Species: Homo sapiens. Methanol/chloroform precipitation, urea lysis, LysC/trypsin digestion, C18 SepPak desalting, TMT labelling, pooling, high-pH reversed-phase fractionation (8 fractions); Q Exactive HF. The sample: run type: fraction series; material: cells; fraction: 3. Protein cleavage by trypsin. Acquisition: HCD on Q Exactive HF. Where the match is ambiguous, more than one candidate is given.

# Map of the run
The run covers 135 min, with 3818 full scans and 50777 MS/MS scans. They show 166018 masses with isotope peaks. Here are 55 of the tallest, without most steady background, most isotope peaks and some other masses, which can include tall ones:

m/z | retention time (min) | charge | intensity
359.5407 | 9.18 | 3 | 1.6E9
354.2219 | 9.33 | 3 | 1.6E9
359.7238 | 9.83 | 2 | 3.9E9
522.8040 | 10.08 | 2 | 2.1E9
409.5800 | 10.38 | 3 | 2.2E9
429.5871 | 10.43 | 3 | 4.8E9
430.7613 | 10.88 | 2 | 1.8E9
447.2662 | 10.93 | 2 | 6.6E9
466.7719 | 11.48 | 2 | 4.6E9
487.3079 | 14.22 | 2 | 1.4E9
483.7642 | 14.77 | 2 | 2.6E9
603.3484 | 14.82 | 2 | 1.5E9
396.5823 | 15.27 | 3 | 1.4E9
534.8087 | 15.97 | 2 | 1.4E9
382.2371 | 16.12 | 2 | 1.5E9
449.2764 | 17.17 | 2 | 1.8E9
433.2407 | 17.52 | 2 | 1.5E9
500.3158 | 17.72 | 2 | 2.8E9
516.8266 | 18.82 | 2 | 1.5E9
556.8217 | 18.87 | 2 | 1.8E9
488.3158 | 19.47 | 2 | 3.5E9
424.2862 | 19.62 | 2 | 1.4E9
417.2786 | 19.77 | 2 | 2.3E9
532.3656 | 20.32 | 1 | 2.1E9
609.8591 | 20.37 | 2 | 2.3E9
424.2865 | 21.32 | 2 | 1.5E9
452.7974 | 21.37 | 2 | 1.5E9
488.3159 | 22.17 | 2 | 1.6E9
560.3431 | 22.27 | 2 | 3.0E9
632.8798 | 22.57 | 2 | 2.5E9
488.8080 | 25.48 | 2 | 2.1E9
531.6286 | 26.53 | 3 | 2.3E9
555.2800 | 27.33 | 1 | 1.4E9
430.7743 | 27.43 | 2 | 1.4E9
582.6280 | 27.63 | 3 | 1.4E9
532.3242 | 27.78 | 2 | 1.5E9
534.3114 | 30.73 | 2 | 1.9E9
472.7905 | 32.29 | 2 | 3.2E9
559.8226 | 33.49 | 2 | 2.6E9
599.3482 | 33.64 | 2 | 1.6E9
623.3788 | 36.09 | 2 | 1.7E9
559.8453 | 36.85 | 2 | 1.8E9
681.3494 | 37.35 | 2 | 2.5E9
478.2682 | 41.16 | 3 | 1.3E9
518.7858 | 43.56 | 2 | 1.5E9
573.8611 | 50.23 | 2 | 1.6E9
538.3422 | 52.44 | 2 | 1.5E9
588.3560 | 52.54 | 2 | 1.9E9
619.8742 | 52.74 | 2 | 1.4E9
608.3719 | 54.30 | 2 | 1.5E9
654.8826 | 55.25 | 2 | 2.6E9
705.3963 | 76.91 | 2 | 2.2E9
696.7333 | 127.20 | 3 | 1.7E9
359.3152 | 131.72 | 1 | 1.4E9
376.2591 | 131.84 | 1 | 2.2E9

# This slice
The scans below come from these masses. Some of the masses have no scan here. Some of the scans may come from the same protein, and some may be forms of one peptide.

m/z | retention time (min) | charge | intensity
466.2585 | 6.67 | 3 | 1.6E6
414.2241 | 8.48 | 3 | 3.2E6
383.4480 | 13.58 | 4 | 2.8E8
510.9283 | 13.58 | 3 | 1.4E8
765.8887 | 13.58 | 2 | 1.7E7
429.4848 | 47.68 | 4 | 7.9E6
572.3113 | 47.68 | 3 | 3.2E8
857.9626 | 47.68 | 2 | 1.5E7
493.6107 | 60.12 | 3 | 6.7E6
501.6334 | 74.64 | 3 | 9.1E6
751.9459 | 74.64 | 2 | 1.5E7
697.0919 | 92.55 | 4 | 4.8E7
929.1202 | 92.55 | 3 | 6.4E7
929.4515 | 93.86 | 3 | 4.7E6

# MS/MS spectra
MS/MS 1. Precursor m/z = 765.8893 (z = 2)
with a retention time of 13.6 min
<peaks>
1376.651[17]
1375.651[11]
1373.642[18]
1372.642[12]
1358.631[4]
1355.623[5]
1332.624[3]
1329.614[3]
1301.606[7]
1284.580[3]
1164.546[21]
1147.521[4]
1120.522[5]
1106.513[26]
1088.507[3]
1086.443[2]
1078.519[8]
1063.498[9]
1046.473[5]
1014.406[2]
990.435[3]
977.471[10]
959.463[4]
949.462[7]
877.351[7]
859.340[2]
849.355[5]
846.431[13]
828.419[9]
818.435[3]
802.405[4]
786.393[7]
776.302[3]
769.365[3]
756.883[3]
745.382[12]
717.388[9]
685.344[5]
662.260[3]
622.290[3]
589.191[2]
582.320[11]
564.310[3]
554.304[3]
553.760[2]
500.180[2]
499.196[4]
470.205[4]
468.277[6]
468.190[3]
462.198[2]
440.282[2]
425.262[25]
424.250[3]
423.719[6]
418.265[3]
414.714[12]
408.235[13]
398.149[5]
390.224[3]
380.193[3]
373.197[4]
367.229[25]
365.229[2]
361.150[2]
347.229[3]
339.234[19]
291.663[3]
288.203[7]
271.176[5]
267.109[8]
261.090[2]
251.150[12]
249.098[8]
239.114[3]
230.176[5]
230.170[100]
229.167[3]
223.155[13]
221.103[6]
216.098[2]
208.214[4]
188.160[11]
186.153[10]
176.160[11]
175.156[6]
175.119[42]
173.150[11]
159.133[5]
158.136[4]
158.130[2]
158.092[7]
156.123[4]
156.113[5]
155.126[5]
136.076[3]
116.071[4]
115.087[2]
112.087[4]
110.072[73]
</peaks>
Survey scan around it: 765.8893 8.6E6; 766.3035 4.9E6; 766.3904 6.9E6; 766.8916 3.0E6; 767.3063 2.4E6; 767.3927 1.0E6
Best match: [TMT6plex]-HTNYTMEHIR
Posterior probability: 99%
Protein: Alpha-actinin-4 (ACTN4, O43707) (or a close relative)
Ion assignments:
110.072 imm. H
112.087 imm. R-NH3
136.076 imm. Y
158.092 y1-NH3+
175.119 y1+
216.098 int. TN
223.155 int. HI-CO
230.170 cleaved tag
239.114 int. EH-CO
249.098 int. EH-H2O
251.150 int. HI
261.090 int. ME
267.109 int. EH
271.176 y2-NH3+
288.203 y2+
339.234 a1+
367.229 b1+
380.193 int. EHI
398.149 int. MEH
408.235 y3-NH3+
414.714 b5-H2O++
423.719 b5++
425.262 y3+
440.282 a2+
468.277 b2+
499.196 int. TMEH
553.760 b7++
554.304 y4+
564.310 b3-H2O+
582.320 b3+
622.290 b8++
685.344 y5+
717.388 a4+
745.382 b4+
756.883 precursor-H2O++
769.365 y6-NH3+
786.393 y6+
818.435 a5+
828.419 b5-H2O+
846.431 b5+
949.462 y7+
959.463 b6-H2O+
977.471 b6+
1046.473 y8-NH3+
1063.498 y8+
1078.519 a7+
1088.507 b7-H2O+
1106.513 b7+
1147.521 y9-NH3+
1164.546 y9+

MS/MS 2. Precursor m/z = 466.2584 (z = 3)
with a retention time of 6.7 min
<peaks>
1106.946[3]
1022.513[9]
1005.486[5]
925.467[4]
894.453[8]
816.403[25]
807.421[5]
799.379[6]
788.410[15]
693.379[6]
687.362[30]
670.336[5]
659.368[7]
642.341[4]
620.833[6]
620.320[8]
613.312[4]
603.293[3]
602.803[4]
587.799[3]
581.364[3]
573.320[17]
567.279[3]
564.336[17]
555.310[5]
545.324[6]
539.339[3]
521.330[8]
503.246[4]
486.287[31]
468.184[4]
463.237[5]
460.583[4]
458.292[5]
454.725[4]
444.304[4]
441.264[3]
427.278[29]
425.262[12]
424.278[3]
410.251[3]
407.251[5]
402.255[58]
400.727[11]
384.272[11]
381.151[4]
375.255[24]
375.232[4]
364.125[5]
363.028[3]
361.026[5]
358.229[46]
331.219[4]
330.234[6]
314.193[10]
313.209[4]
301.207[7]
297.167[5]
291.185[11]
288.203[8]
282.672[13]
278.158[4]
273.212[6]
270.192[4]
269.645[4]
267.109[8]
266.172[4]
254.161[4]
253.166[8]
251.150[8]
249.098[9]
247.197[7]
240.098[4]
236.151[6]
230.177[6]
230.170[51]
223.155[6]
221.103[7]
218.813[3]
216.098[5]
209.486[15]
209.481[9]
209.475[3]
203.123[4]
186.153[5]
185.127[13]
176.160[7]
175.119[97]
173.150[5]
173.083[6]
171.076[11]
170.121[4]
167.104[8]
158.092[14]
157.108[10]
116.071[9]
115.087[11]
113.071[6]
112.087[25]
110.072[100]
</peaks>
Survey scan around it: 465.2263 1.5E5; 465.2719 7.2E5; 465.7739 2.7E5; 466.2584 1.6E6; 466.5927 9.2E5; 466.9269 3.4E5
Best match: [TMT6plex]-QQSNEHLRR
Posterior probability: 99%
Protein: Alpha-actinin-4 (ACTN4, O43707)
Ion assignments:
110.072 imm. H
112.087 imm. R-NH3
157.108 y1-H2O+
158.092 y1-NH3+
175.119 y1+
216.098 int. QS
223.155 int. HL-CO
230.170 cleaved tag
249.098 int. EH-H2O
251.150 int. HL
267.109 int. EH
270.192 int. LR
282.672 y4-NH3++
291.185 y4++
313.209 y2-H2O+
314.193 y2-NH3+
330.234 a1+
331.219 y2+
358.229 b1+
381.151 int. NEH
407.251 int. HLR
427.278 y3-NH3+
444.304 y3+
458.292 a2+
460.583 precursor-NH3+++
468.184 int. SNEH
486.287 b2+
545.324 a3+
555.310 b3-H2O+
564.336 y4-NH3+
573.320 b3+
581.364 y4+
659.368 a4+
670.336 b4-NH3+
687.362 b4+
693.379 y5-NH3+
788.410 a5+
799.379 b5-NH3+
807.421 y6-NH3+
816.403 b5+
894.453 y7-NH3+
1022.513 y8-NH3+

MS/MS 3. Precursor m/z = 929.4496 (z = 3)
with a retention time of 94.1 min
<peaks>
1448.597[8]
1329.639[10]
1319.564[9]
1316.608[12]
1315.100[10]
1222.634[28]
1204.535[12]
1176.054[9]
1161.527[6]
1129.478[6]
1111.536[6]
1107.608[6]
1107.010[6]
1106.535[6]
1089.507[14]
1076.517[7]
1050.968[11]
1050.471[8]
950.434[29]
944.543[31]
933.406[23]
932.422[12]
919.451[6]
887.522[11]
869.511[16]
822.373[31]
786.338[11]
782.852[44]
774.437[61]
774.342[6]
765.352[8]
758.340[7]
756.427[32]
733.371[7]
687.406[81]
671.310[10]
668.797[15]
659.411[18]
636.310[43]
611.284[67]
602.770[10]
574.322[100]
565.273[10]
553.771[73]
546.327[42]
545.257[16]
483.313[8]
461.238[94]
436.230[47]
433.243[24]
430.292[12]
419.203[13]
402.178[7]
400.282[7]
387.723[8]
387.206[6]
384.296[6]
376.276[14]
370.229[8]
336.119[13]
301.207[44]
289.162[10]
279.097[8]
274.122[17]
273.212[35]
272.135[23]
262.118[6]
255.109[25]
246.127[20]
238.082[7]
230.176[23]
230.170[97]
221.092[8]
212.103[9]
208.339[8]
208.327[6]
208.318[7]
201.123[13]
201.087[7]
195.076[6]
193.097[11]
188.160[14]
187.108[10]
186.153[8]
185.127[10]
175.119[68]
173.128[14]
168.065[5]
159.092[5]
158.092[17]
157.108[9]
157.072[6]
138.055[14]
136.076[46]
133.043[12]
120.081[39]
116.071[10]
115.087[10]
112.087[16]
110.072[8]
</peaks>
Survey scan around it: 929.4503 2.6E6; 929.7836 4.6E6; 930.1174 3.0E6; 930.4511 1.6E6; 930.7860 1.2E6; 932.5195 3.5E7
Best match: [TMT6plex]-AC[Carbamidomethyl]LISLGYDVEN[Deamidated]DRQGEAEFNR
Posterior probability: 99%
Protein: Alpha-actinin-4 (ACTN4, O43707)
Ion assignments:
112.087 imm. R-NH3
120.081 imm. F
133.043 imm. C(cam)
136.076 imm. Y
157.108 y1-H2O+
158.092 y1-NH3+
173.128 int. IS-CO
175.119 y1+
193.097 int. GY-CO
201.087 int. EA
201.123 int. IS
221.092 int. GY
230.170 cleaved tag
246.127 int. C[Carbamidomethyl]L-CO
262.118 int. FN
272.135 y2-NH3+
273.212 a1+
274.122 int. C[Carbamidomethyl]L
279.097 int. YD
289.162 y2+
301.207 b1+
336.119 int. GYD
387.206 int. C[Carbamidomethyl]LI
419.203 y3-NH3+
433.243 a2+
436.230 y3+
461.238 b2+
545.257 y9-NH3++
546.327 a3+
553.771 y9++
565.273 y4+
574.322 b3+
602.770 y10-NH3++
611.284 y10++
636.310 y5+
659.411 a4+
668.797 y11++
687.406 b4+
756.427 b5-H2O+
765.352 y6+
774.342 y13-NH3++
774.437 b5+
782.852 y13++
822.373 y7+
869.511 b6-H2O+
887.522 b6+
932.422 y8-H2O+
933.406 y8-NH3+
944.543 b7+
950.434 y8+
1050.471 y18++
1050.968 y18++ M+1
1089.507 y9-NH3+
1106.535 y9+
1107.010 y19++
1107.608 b8+
1111.536 b18++
1176.054 b19++
1204.535 y10-NH3+
1222.634 b9+
1319.564 y11-NH3+
1448.597 y12-NH3+

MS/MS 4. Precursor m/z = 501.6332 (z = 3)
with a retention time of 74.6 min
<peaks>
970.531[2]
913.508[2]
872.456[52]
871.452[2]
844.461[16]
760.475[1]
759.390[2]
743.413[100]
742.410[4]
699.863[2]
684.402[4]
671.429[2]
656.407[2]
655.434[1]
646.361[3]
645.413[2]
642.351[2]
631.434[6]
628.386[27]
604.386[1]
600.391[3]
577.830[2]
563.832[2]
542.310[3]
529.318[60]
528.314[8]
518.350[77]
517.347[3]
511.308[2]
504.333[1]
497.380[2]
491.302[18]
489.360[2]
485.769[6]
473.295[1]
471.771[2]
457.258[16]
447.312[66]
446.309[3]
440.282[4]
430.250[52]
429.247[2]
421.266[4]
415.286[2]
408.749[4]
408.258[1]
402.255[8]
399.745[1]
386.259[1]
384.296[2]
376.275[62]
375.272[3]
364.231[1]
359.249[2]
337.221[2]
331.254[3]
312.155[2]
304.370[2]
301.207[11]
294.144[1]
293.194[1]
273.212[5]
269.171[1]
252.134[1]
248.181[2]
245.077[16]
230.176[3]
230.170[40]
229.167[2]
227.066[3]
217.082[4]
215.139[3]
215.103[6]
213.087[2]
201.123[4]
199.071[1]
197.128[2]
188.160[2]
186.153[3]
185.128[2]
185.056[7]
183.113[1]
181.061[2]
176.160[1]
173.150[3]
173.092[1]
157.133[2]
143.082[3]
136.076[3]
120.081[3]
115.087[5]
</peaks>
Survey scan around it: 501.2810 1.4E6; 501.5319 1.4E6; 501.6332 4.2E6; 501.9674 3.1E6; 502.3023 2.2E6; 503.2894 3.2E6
Best match: [TMT6plex]-AEVVDEIAAK[TMT6plex]
Posterior probability: 99%
Protein: Nuclear protein localization protein 4 homolog (NPLOC4, Q8TAT6)
Ion assignments:
115.087 int. AA-CO
143.082 int. AA
157.133 int. IA-CO
185.128 int. IA
215.103 int. VD
217.082 int. DE-CO
227.066 int. DE-H2O
230.170 cleaved tag
245.077 int. DE
273.212 a1+
301.207 b1+
359.249 y1-NH3+
376.275 y1+
402.255 a2+
429.247 y6-H2O++
430.250 b2+
447.312 y2+
511.308 b3-H2O+
518.350 y3+
528.314 y8-H2O++
529.318 b3+
600.391 a4+
628.386 b4+
631.434 y4+
743.413 b5+
760.475 y5+
844.461 a6+
872.456 b6+

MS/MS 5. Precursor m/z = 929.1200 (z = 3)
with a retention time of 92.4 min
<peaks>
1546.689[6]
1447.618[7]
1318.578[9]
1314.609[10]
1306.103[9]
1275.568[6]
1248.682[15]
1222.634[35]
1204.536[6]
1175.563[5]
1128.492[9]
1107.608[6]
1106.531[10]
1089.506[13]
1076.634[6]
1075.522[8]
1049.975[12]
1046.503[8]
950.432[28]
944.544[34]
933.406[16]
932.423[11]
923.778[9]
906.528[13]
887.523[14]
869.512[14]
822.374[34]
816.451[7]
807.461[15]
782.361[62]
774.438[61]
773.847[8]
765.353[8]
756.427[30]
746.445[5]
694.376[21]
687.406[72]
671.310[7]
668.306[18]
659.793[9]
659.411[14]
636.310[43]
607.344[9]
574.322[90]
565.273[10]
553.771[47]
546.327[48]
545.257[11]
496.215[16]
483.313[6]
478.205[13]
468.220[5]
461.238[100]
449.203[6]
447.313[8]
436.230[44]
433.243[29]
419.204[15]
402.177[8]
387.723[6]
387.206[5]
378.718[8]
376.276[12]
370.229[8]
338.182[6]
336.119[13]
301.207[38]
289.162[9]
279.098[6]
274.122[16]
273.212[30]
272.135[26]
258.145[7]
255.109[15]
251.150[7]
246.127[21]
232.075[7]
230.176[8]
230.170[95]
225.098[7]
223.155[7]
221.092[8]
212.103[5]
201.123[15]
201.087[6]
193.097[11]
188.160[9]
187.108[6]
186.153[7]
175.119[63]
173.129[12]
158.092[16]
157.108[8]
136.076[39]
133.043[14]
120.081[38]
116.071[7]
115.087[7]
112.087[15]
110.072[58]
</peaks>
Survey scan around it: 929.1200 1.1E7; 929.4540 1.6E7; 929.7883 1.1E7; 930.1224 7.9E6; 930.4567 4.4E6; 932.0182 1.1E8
Relative to scan 3, the neutral mass is about 0.99 Da lighter. The peaks in common include that scan's y3+, y4+, y5+, y6+, y7+, y8+, y9+ and y9++. Shifted by that mass, divided by the ion's charge: scan 3's b19++ to 1175.563, y11++ to 668.306, y13++ to 782.361, y18++ to 1049.975.
Best match: [TMT6plex]-AC[Carbamidomethyl]LISLGYDVENDRQGEAEFNR
Posterior probability: 99%
Protein: Alpha-actinin-4 (ACTN4, O43707)
Ion assignments:
112.087 imm. R-NH3
120.081 imm. F
133.043 imm. C(cam)
136.076 imm. Y
157.108 y1-H2O+
158.092 y1-NH3+
173.129 int. IS-CO
175.119 y1+
193.097 int. GY-CO
201.087 int. EA
201.123 int. IS
221.092 int. GY
230.170 cleaved tag
246.127 int. C[Carbamidomethyl]L-CO
258.145 int. SLG
272.135 y2-NH3+
273.212 a1+
274.122 int. C[Carbamidomethyl]L
279.098 int. YD
289.162 y2+
301.207 b1+
336.119 int. GYD
387.206 int. C[Carbamidomethyl]LI
419.204 y3-NH3+
433.243 a2+
436.230 y3+
449.203 int. LGYD
461.238 b2+
545.257 y9-NH3++
546.327 a3+
553.771 y9++
565.273 y4+
574.322 b3+
636.310 y5+
659.411 a4+
659.793 y11-NH3++
668.306 y11++
687.406 b4+
746.445 a5+
756.427 b5-H2O+
765.353 y6+
773.847 y13-NH3++
774.438 b5+
782.361 y13++
822.374 y7+
869.512 b6-H2O+
887.523 b6+
932.423 y8-H2O+
933.406 y8-NH3+
944.544 b7+
950.432 y8+
1049.975 y18++
1075.522 b17++
1089.506 y9-NH3+
1106.531 y9+
1107.608 b8+
1175.563 b19++
1204.536 y10-NH3+
1222.634 b9+
1318.578 y11-NH3+
1447.618 y12-NH3+
1546.689 y13-NH3+

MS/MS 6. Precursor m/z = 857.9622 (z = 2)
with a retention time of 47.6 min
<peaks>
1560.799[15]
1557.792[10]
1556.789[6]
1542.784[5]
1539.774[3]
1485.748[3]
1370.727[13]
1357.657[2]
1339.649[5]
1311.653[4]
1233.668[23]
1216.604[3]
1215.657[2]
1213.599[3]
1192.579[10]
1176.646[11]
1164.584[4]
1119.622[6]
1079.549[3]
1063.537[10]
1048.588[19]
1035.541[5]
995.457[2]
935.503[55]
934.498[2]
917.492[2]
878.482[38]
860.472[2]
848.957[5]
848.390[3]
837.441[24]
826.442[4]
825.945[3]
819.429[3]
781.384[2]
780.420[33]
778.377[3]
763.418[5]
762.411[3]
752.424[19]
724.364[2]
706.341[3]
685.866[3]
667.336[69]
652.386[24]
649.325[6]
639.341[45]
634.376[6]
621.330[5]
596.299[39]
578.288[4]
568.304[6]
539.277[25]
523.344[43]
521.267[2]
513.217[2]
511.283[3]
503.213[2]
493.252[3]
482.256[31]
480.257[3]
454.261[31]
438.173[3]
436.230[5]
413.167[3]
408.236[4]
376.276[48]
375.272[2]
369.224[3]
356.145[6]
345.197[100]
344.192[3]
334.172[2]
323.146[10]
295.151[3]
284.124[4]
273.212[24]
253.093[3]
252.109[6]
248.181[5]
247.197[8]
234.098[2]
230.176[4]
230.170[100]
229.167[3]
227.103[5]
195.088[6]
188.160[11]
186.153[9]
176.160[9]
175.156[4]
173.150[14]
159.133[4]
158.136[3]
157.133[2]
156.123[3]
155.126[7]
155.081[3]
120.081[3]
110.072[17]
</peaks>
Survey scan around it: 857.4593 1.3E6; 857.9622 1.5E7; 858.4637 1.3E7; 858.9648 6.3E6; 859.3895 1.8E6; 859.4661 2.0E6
Best match: [TMT6plex]-DHGGALGPEEFK[TMT6plex]
Posterior probability: 99%
Protein: Alpha-actinin-4 (ACTN4, O43707)
Ion assignments:
110.072 imm. H
120.081 imm. F
155.081 int. GP
195.088 int. HG
227.103 int. PE
230.170 cleaved tag
252.109 int. HGG
284.124 int. GPE
323.146 int. HGGA
345.197 b1+
356.145 int. PEE
376.276 y1+
413.167 int. GPEE
454.261 a2+
482.256 b2+
503.213 int. PEEF
511.283 a3+
521.267 b3-H2O+
523.344 y2+
539.277 b3+
568.304 a4+
578.288 b4-H2O+
596.299 b4+
634.376 y3-H2O+
639.341 a5+
649.325 b5-H2O+
652.386 y3+
667.336 b5+
685.866 y11++
752.424 a6+
762.411 b6-H2O+
763.418 y4-H2O+
780.420 b6+
819.429 b7-H2O+
837.441 b7+
848.957 precursor-H2O++
860.472 y5-H2O+
878.482 y5+
917.492 y6-H2O+
934.498 b8+
935.503 y6+
1035.541 a9+
1048.588 y7+
1063.537 b9+
1119.622 y8+
1164.584 a10+
1176.646 y9+
1192.579 b10+
1215.657 y10-H2O+
1233.668 y10+
1311.653 a11+
1339.649 b11+
1370.727 y11+

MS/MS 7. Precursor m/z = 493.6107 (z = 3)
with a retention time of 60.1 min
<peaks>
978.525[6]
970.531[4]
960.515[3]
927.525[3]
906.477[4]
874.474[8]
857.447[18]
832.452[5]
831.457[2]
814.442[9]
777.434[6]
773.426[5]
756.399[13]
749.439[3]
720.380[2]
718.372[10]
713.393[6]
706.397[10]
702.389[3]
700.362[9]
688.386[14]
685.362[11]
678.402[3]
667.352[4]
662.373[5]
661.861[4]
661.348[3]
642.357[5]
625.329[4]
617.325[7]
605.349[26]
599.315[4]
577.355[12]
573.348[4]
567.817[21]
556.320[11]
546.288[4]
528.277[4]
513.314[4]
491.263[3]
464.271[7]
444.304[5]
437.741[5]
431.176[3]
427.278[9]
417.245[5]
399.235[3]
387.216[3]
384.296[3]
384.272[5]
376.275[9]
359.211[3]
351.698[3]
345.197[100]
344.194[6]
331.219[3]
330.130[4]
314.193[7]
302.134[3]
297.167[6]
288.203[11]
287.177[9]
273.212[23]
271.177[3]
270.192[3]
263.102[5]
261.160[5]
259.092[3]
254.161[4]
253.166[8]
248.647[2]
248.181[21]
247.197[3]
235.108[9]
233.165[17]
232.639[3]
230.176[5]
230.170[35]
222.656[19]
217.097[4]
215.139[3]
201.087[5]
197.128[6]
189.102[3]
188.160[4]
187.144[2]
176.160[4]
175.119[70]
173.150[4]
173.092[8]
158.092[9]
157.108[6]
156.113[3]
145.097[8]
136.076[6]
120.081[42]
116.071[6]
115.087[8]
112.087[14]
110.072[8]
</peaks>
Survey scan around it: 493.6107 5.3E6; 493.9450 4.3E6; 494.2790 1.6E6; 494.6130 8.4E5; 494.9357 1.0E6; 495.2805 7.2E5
Best match: [TMT6plex]-N[Deamidated]FITAEELRR
Posterior probability: 99%
Protein: Alpha-actinin-4 (ACTN4, O43707)
Ion assignments:
112.087 imm. R-NH3
120.081 imm. F
145.097 int. TA-CO
157.108 y1-H2O+
158.092 y1-NH3+
173.092 int. TA
175.119 y1+
187.144 int. IT-CO
197.128 int. IT-H2O
201.087 int. AE
215.139 int. IT
222.656 y3++
230.170 cleaved tag
233.165 int. FI-CO
259.092 int. EE
261.160 int. FI
270.192 int. LR
287.177 y4++
302.134 int. TAE
314.193 y2-NH3+
330.130 int. AEE
331.219 y2+
345.197 b1+
351.698 y5++
387.216 y6++
399.235 int. ELR
427.278 y3-NH3+
431.176 int. TAEE
437.741 y7++
444.304 y3+
464.271 a2+
528.277 int. EELR
556.320 y4-NH3+
567.817 y9++
573.348 y4+
577.355 a3+
605.349 b3+
678.402 a4+
685.362 y5-NH3+
688.386 b4-H2O+
702.389 y5+
706.397 b4+
749.439 a5+
756.399 y6-NH3+
773.426 y6+
777.434 b5+
857.447 y7-NH3+
874.474 y7+
906.477 b6+
970.531 y8-NH3+

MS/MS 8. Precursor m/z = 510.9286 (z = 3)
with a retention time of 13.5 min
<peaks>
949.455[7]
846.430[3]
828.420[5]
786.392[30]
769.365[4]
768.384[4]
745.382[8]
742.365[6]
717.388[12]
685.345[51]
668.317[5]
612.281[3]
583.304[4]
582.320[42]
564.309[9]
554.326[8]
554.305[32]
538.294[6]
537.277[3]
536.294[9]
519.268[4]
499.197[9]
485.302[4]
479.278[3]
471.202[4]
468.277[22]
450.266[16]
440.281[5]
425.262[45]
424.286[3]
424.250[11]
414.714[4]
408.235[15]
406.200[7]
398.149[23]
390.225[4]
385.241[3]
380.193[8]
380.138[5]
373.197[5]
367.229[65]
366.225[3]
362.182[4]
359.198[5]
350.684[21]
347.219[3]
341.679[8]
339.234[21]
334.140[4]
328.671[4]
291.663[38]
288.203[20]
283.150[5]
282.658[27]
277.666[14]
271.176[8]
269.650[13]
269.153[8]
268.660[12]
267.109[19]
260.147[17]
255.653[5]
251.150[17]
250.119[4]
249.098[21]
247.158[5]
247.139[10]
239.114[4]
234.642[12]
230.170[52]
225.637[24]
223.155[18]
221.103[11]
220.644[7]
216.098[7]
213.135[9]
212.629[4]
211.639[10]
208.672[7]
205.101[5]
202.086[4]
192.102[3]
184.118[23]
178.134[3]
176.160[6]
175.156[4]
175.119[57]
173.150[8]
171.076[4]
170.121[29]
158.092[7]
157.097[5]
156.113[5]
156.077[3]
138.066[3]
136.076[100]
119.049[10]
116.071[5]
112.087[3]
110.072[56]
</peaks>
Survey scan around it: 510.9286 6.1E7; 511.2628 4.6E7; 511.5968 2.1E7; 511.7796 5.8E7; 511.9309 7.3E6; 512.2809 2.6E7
The same neutral mass as scan 1, in a different charge state and at about the same time. Shared peaks include that scan's b5+, y1+, y2+, y3+, y4+, y5+, y6+ and y7+.
Best match: [TMT6plex]-HTNYTMEHIR
Posterior probability: 99%
Protein: Alpha-actinin-4 (ACTN4, O43707) (or a close relative)
Ion assignments:
110.072 imm. H
112.087 imm. R-NH3
136.076 imm. Y
158.092 y1-NH3+
175.119 y1+
184.118 b1++
213.135 y3++
216.098 int. TN
223.155 int. HI-CO
225.637 b2-H2O++
230.170 cleaved tag
234.642 b2++
239.114 int. EH-CO
249.098 int. EH-H2O
251.150 int. HI
267.109 int. EH
271.176 y2-NH3+
282.658 b3-H2O++
283.150 b3-NH3++
288.203 y2+
291.663 b3++
339.234 a1+
362.182 int. EHI-H2O
367.229 b1+
373.197 b4++
380.138 int. MEH-H2O
380.193 int. EHI
398.149 int. MEH
408.235 y3-NH3+
414.714 b5-H2O++
425.262 y3+
440.281 a2+
450.266 b2-H2O+
468.277 b2+
499.197 int. TMEH
536.294 y4-H2O+
537.277 y4-NH3+
554.305 y4+
554.326 a3+
564.309 b3-H2O+
582.320 b3+
668.317 y5-NH3+
685.345 y5+
717.388 a4+
745.382 b4+
768.384 y6-H2O+
769.365 y6-NH3+
786.392 y6+
828.420 b5-H2O+
846.430 b5+
949.455 y7+

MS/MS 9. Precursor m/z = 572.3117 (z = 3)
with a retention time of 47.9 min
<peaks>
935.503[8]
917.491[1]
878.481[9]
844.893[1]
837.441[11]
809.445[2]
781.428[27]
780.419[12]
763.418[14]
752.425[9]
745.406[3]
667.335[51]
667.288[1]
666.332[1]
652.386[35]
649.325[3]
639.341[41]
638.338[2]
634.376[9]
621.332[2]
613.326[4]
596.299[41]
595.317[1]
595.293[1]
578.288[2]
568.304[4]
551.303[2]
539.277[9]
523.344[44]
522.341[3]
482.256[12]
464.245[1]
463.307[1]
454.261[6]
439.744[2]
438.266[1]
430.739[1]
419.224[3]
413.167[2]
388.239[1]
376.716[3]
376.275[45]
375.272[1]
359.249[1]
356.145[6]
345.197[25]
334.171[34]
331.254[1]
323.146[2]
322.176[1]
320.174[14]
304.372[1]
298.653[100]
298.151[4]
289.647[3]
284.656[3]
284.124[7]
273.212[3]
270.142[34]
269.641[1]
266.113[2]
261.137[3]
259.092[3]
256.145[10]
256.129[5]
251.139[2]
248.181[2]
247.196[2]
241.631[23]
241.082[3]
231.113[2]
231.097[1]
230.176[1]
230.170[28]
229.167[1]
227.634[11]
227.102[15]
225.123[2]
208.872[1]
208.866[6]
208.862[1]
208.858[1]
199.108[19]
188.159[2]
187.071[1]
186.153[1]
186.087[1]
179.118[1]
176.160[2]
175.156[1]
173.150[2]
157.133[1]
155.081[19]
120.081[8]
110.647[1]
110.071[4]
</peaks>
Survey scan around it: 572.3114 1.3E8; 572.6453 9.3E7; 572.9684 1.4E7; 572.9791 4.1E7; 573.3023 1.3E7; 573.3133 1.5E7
The same neutral mass as scan 6, at another charge and at about the same time. The peaks in common include scan 6's b5+, b6+, b7+, y1+, y2+, y3+, y5+ and y6+.
Best match: [TMT6plex]-DHGGALGPEEFK[TMT6plex]
Posterior probability: 99%
Protein: Alpha-actinin-4 (ACTN4, O43707)
Ion assignments:
110.071 imm. H
120.081 imm. F
155.081 int. GP
186.087 int. GGA
199.108 int. PE-CO
227.102 int. PE
230.170 cleaved tag
231.097 int. EE-CO
241.082 int. EE-H2O
241.631 b2++
259.092 int. EE
261.137 b3-H2O++
266.113 int. GPE-H2O
270.142 b3++
284.124 int. GPE
289.647 b4-H2O++
298.653 b4++
323.146 int. HGGA
334.171 b5++
345.197 b1+
356.145 int. PEE
359.249 y1-NH3+
376.275 y1+
413.167 int. GPEE
419.224 b7++
430.739 y5-H2O++
439.744 y5++
454.261 a2+
464.245 b2-H2O+
482.256 b2+
523.344 y2+
539.277 b3+
568.304 a4+
578.288 b4-H2O+
596.299 b4+
634.376 y3-H2O+
639.341 a5+
649.325 b5-H2O+
652.386 y3+
667.335 b5+
752.425 a6+
763.418 y4-H2O+
780.419 b6+
781.428 y4+
809.445 a7+
837.441 b7+
878.481 y5+
917.491 y6-H2O+
935.503 y6+

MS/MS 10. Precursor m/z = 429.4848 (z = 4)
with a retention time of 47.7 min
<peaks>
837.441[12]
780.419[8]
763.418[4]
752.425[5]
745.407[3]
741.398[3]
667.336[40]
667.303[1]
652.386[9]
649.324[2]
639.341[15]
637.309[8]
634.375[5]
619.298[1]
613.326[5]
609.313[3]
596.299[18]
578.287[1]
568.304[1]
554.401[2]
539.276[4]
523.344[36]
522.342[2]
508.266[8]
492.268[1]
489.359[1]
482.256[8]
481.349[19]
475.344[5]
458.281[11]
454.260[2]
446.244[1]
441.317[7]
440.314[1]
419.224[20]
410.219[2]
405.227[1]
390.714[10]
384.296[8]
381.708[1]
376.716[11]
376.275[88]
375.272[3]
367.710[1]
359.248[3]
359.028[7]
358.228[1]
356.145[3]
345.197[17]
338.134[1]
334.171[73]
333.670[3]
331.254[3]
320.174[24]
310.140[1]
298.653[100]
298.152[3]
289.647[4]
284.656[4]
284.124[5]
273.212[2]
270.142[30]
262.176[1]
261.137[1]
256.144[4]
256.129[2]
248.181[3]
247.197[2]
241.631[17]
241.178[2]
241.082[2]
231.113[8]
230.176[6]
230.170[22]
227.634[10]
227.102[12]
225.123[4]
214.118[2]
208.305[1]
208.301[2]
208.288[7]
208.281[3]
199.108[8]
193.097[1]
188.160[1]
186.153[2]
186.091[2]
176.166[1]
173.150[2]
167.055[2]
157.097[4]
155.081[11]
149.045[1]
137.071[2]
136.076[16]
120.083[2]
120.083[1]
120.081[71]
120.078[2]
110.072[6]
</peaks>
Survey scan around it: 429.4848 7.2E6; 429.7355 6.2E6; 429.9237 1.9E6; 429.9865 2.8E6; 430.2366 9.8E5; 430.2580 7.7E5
The same neutral mass as scan 6, in a different charge state and at about the same time. Recurring here: scan 6's b3+, b4+, b5+, b6+, b7+, y1+, y2+ and y3+.
Best match: [TMT6plex]-DHGGALGPEEFK[TMT6plex]
Posterior probability: 99%
Protein: Alpha-actinin-4 (ACTN4, O43707)
Ion assignments:
110.072 imm. H
120.081 imm. F
155.081 int. GP
199.108 int. PE-CO
227.102 int. PE
230.170 cleaved tag
241.631 b2++
261.137 b3-H2O++
262.176 y2++
270.142 b3++
284.124 int. GPE
289.647 b4-H2O++
298.653 b4++
334.171 b5++
338.134 int. PEE-H2O
345.197 b1+
356.145 int. PEE
359.248 y1-NH3+
376.275 y1+
381.708 b6-H2O++
390.714 b6++
410.219 b7-H2O++
419.224 b7++
454.260 a2+
482.256 b2+
523.344 y2+
539.276 b3+
568.304 a4+
578.287 b4-H2O+
596.299 b4+
634.375 y3-H2O+
639.341 a5+
649.324 b5-H2O+
652.386 y3+
667.336 b5+
752.425 a6+
763.418 y4-H2O+
780.419 b6+
837.441 b7+

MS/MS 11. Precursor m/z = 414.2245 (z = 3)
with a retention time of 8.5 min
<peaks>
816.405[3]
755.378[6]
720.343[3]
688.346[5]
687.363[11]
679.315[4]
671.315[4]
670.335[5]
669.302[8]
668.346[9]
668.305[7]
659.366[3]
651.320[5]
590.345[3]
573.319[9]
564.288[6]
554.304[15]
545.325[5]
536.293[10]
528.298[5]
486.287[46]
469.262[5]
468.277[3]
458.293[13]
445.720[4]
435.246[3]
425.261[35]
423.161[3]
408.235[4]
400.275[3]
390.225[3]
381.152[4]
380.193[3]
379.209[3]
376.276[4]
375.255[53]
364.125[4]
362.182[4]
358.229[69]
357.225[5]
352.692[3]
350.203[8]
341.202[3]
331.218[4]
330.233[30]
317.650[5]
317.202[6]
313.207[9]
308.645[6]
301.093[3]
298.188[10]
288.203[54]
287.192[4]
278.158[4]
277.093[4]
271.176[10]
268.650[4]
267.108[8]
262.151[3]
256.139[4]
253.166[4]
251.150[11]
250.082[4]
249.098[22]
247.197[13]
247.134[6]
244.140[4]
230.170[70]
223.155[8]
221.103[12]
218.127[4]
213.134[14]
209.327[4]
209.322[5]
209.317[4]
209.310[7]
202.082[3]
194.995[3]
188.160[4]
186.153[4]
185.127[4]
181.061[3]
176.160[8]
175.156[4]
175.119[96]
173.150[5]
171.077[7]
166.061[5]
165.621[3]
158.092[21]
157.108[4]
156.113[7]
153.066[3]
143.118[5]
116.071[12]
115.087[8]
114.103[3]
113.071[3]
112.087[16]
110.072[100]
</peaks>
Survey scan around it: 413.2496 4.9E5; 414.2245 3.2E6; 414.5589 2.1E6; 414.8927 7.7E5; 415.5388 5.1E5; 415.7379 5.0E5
Against scan 2, this peptide measures about 156.10 Da lighter. Recurring here: that scan's b1+, b2+, b3+, b4+, b5+ and y1+. Shifted by that mass, divided by the ion's charge: scan 2's y3+ to 288.203 (y2+ here), y4+ to 425.261 (y3+ here), y4++ to 213.134 (y3++ here).
Best match: [TMT6plex]-QQSNEHLR
Posterior probability: 99%
Protein: Alpha-actinin-4 (ACTN4, O43707)
Ion assignments:
110.072 imm. H
112.087 imm. R-NH3
157.108 y1-H2O+
158.092 y1-NH3+
175.119 y1+
202.082 int. SN
213.134 y3++
223.155 int. HL-CO
230.170 cleaved tag
249.098 int. EH-H2O
251.150 int. HL
267.108 int. EH
268.650 y4-H2O++
271.176 y2-NH3+
288.203 y2+
330.233 a1+
358.229 b1+
362.182 int. EHL-H2O
380.193 int. EHL
381.152 int. NEH
408.235 y3-NH3+
425.261 y3+
458.293 a2+
468.277 b2-H2O+
469.262 b2-NH3+
486.287 b2+
536.293 y4-H2O+
545.325 a3+
554.304 y4+
573.319 b3+
651.320 y5-NH3+
659.366 a4+
668.346 y5+
670.335 b4-NH3+
687.363 b4+
755.378 y6+
816.405 b5+

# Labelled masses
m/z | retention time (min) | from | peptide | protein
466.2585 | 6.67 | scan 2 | [TMT6plex]-QQSNEHLRR | ACTN4
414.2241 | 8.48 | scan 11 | [TMT6plex]-QQSNEHLR | ACTN4
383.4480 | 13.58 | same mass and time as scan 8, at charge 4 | [TMT6plex]-HTNYTMEHIR | ACTN4 (or a close relative)
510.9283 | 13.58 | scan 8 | [TMT6plex]-HTNYTMEHIR | ACTN4 (or a close relative)
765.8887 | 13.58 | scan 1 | [TMT6plex]-HTNYTMEHIR | ACTN4 (or a close relative)
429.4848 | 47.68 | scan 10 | [TMT6plex]-DHGGALGPEEFK[TMT6plex] | ACTN4
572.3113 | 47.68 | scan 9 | [TMT6plex]-DHGGALGPEEFK[TMT6plex] | ACTN4
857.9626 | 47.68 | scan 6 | [TMT6plex]-DHGGALGPEEFK[TMT6plex] | ACTN4
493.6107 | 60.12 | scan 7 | [TMT6plex]-N[Deamidated]FITAEELRR | ACTN4
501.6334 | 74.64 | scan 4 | [TMT6plex]-AEVVDEIAAK[TMT6plex] | NPLOC4
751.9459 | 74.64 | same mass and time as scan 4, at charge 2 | [TMT6plex]-AEVVDEIAAK[TMT6plex] | NPLOC4
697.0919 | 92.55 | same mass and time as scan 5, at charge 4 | [TMT6plex]-AC[Carbamidomethyl]LISLGYDVENDRQGEAEFNR | ACTN4
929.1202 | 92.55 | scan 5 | [TMT6plex]-AC[Carbamidomethyl]LISLGYDVENDRQGEAEFNR | ACTN4
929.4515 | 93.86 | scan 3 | [TMT6plex]-AC[Carbamidomethyl]LISLGYDVEN[Deamidated]DRQGEAEFNR | ACTN4

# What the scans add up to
- Scans 1, 2, 3, 5, 6, 7, 8, 9, 10 and 11: 6 peptides of Alpha-actinin-4 (ACTN4, O43707). These scans cover residues 644-652, 724-733, 780-813 and 860-869 of its 911 residues. 1 of the peptides could also come from a close relative.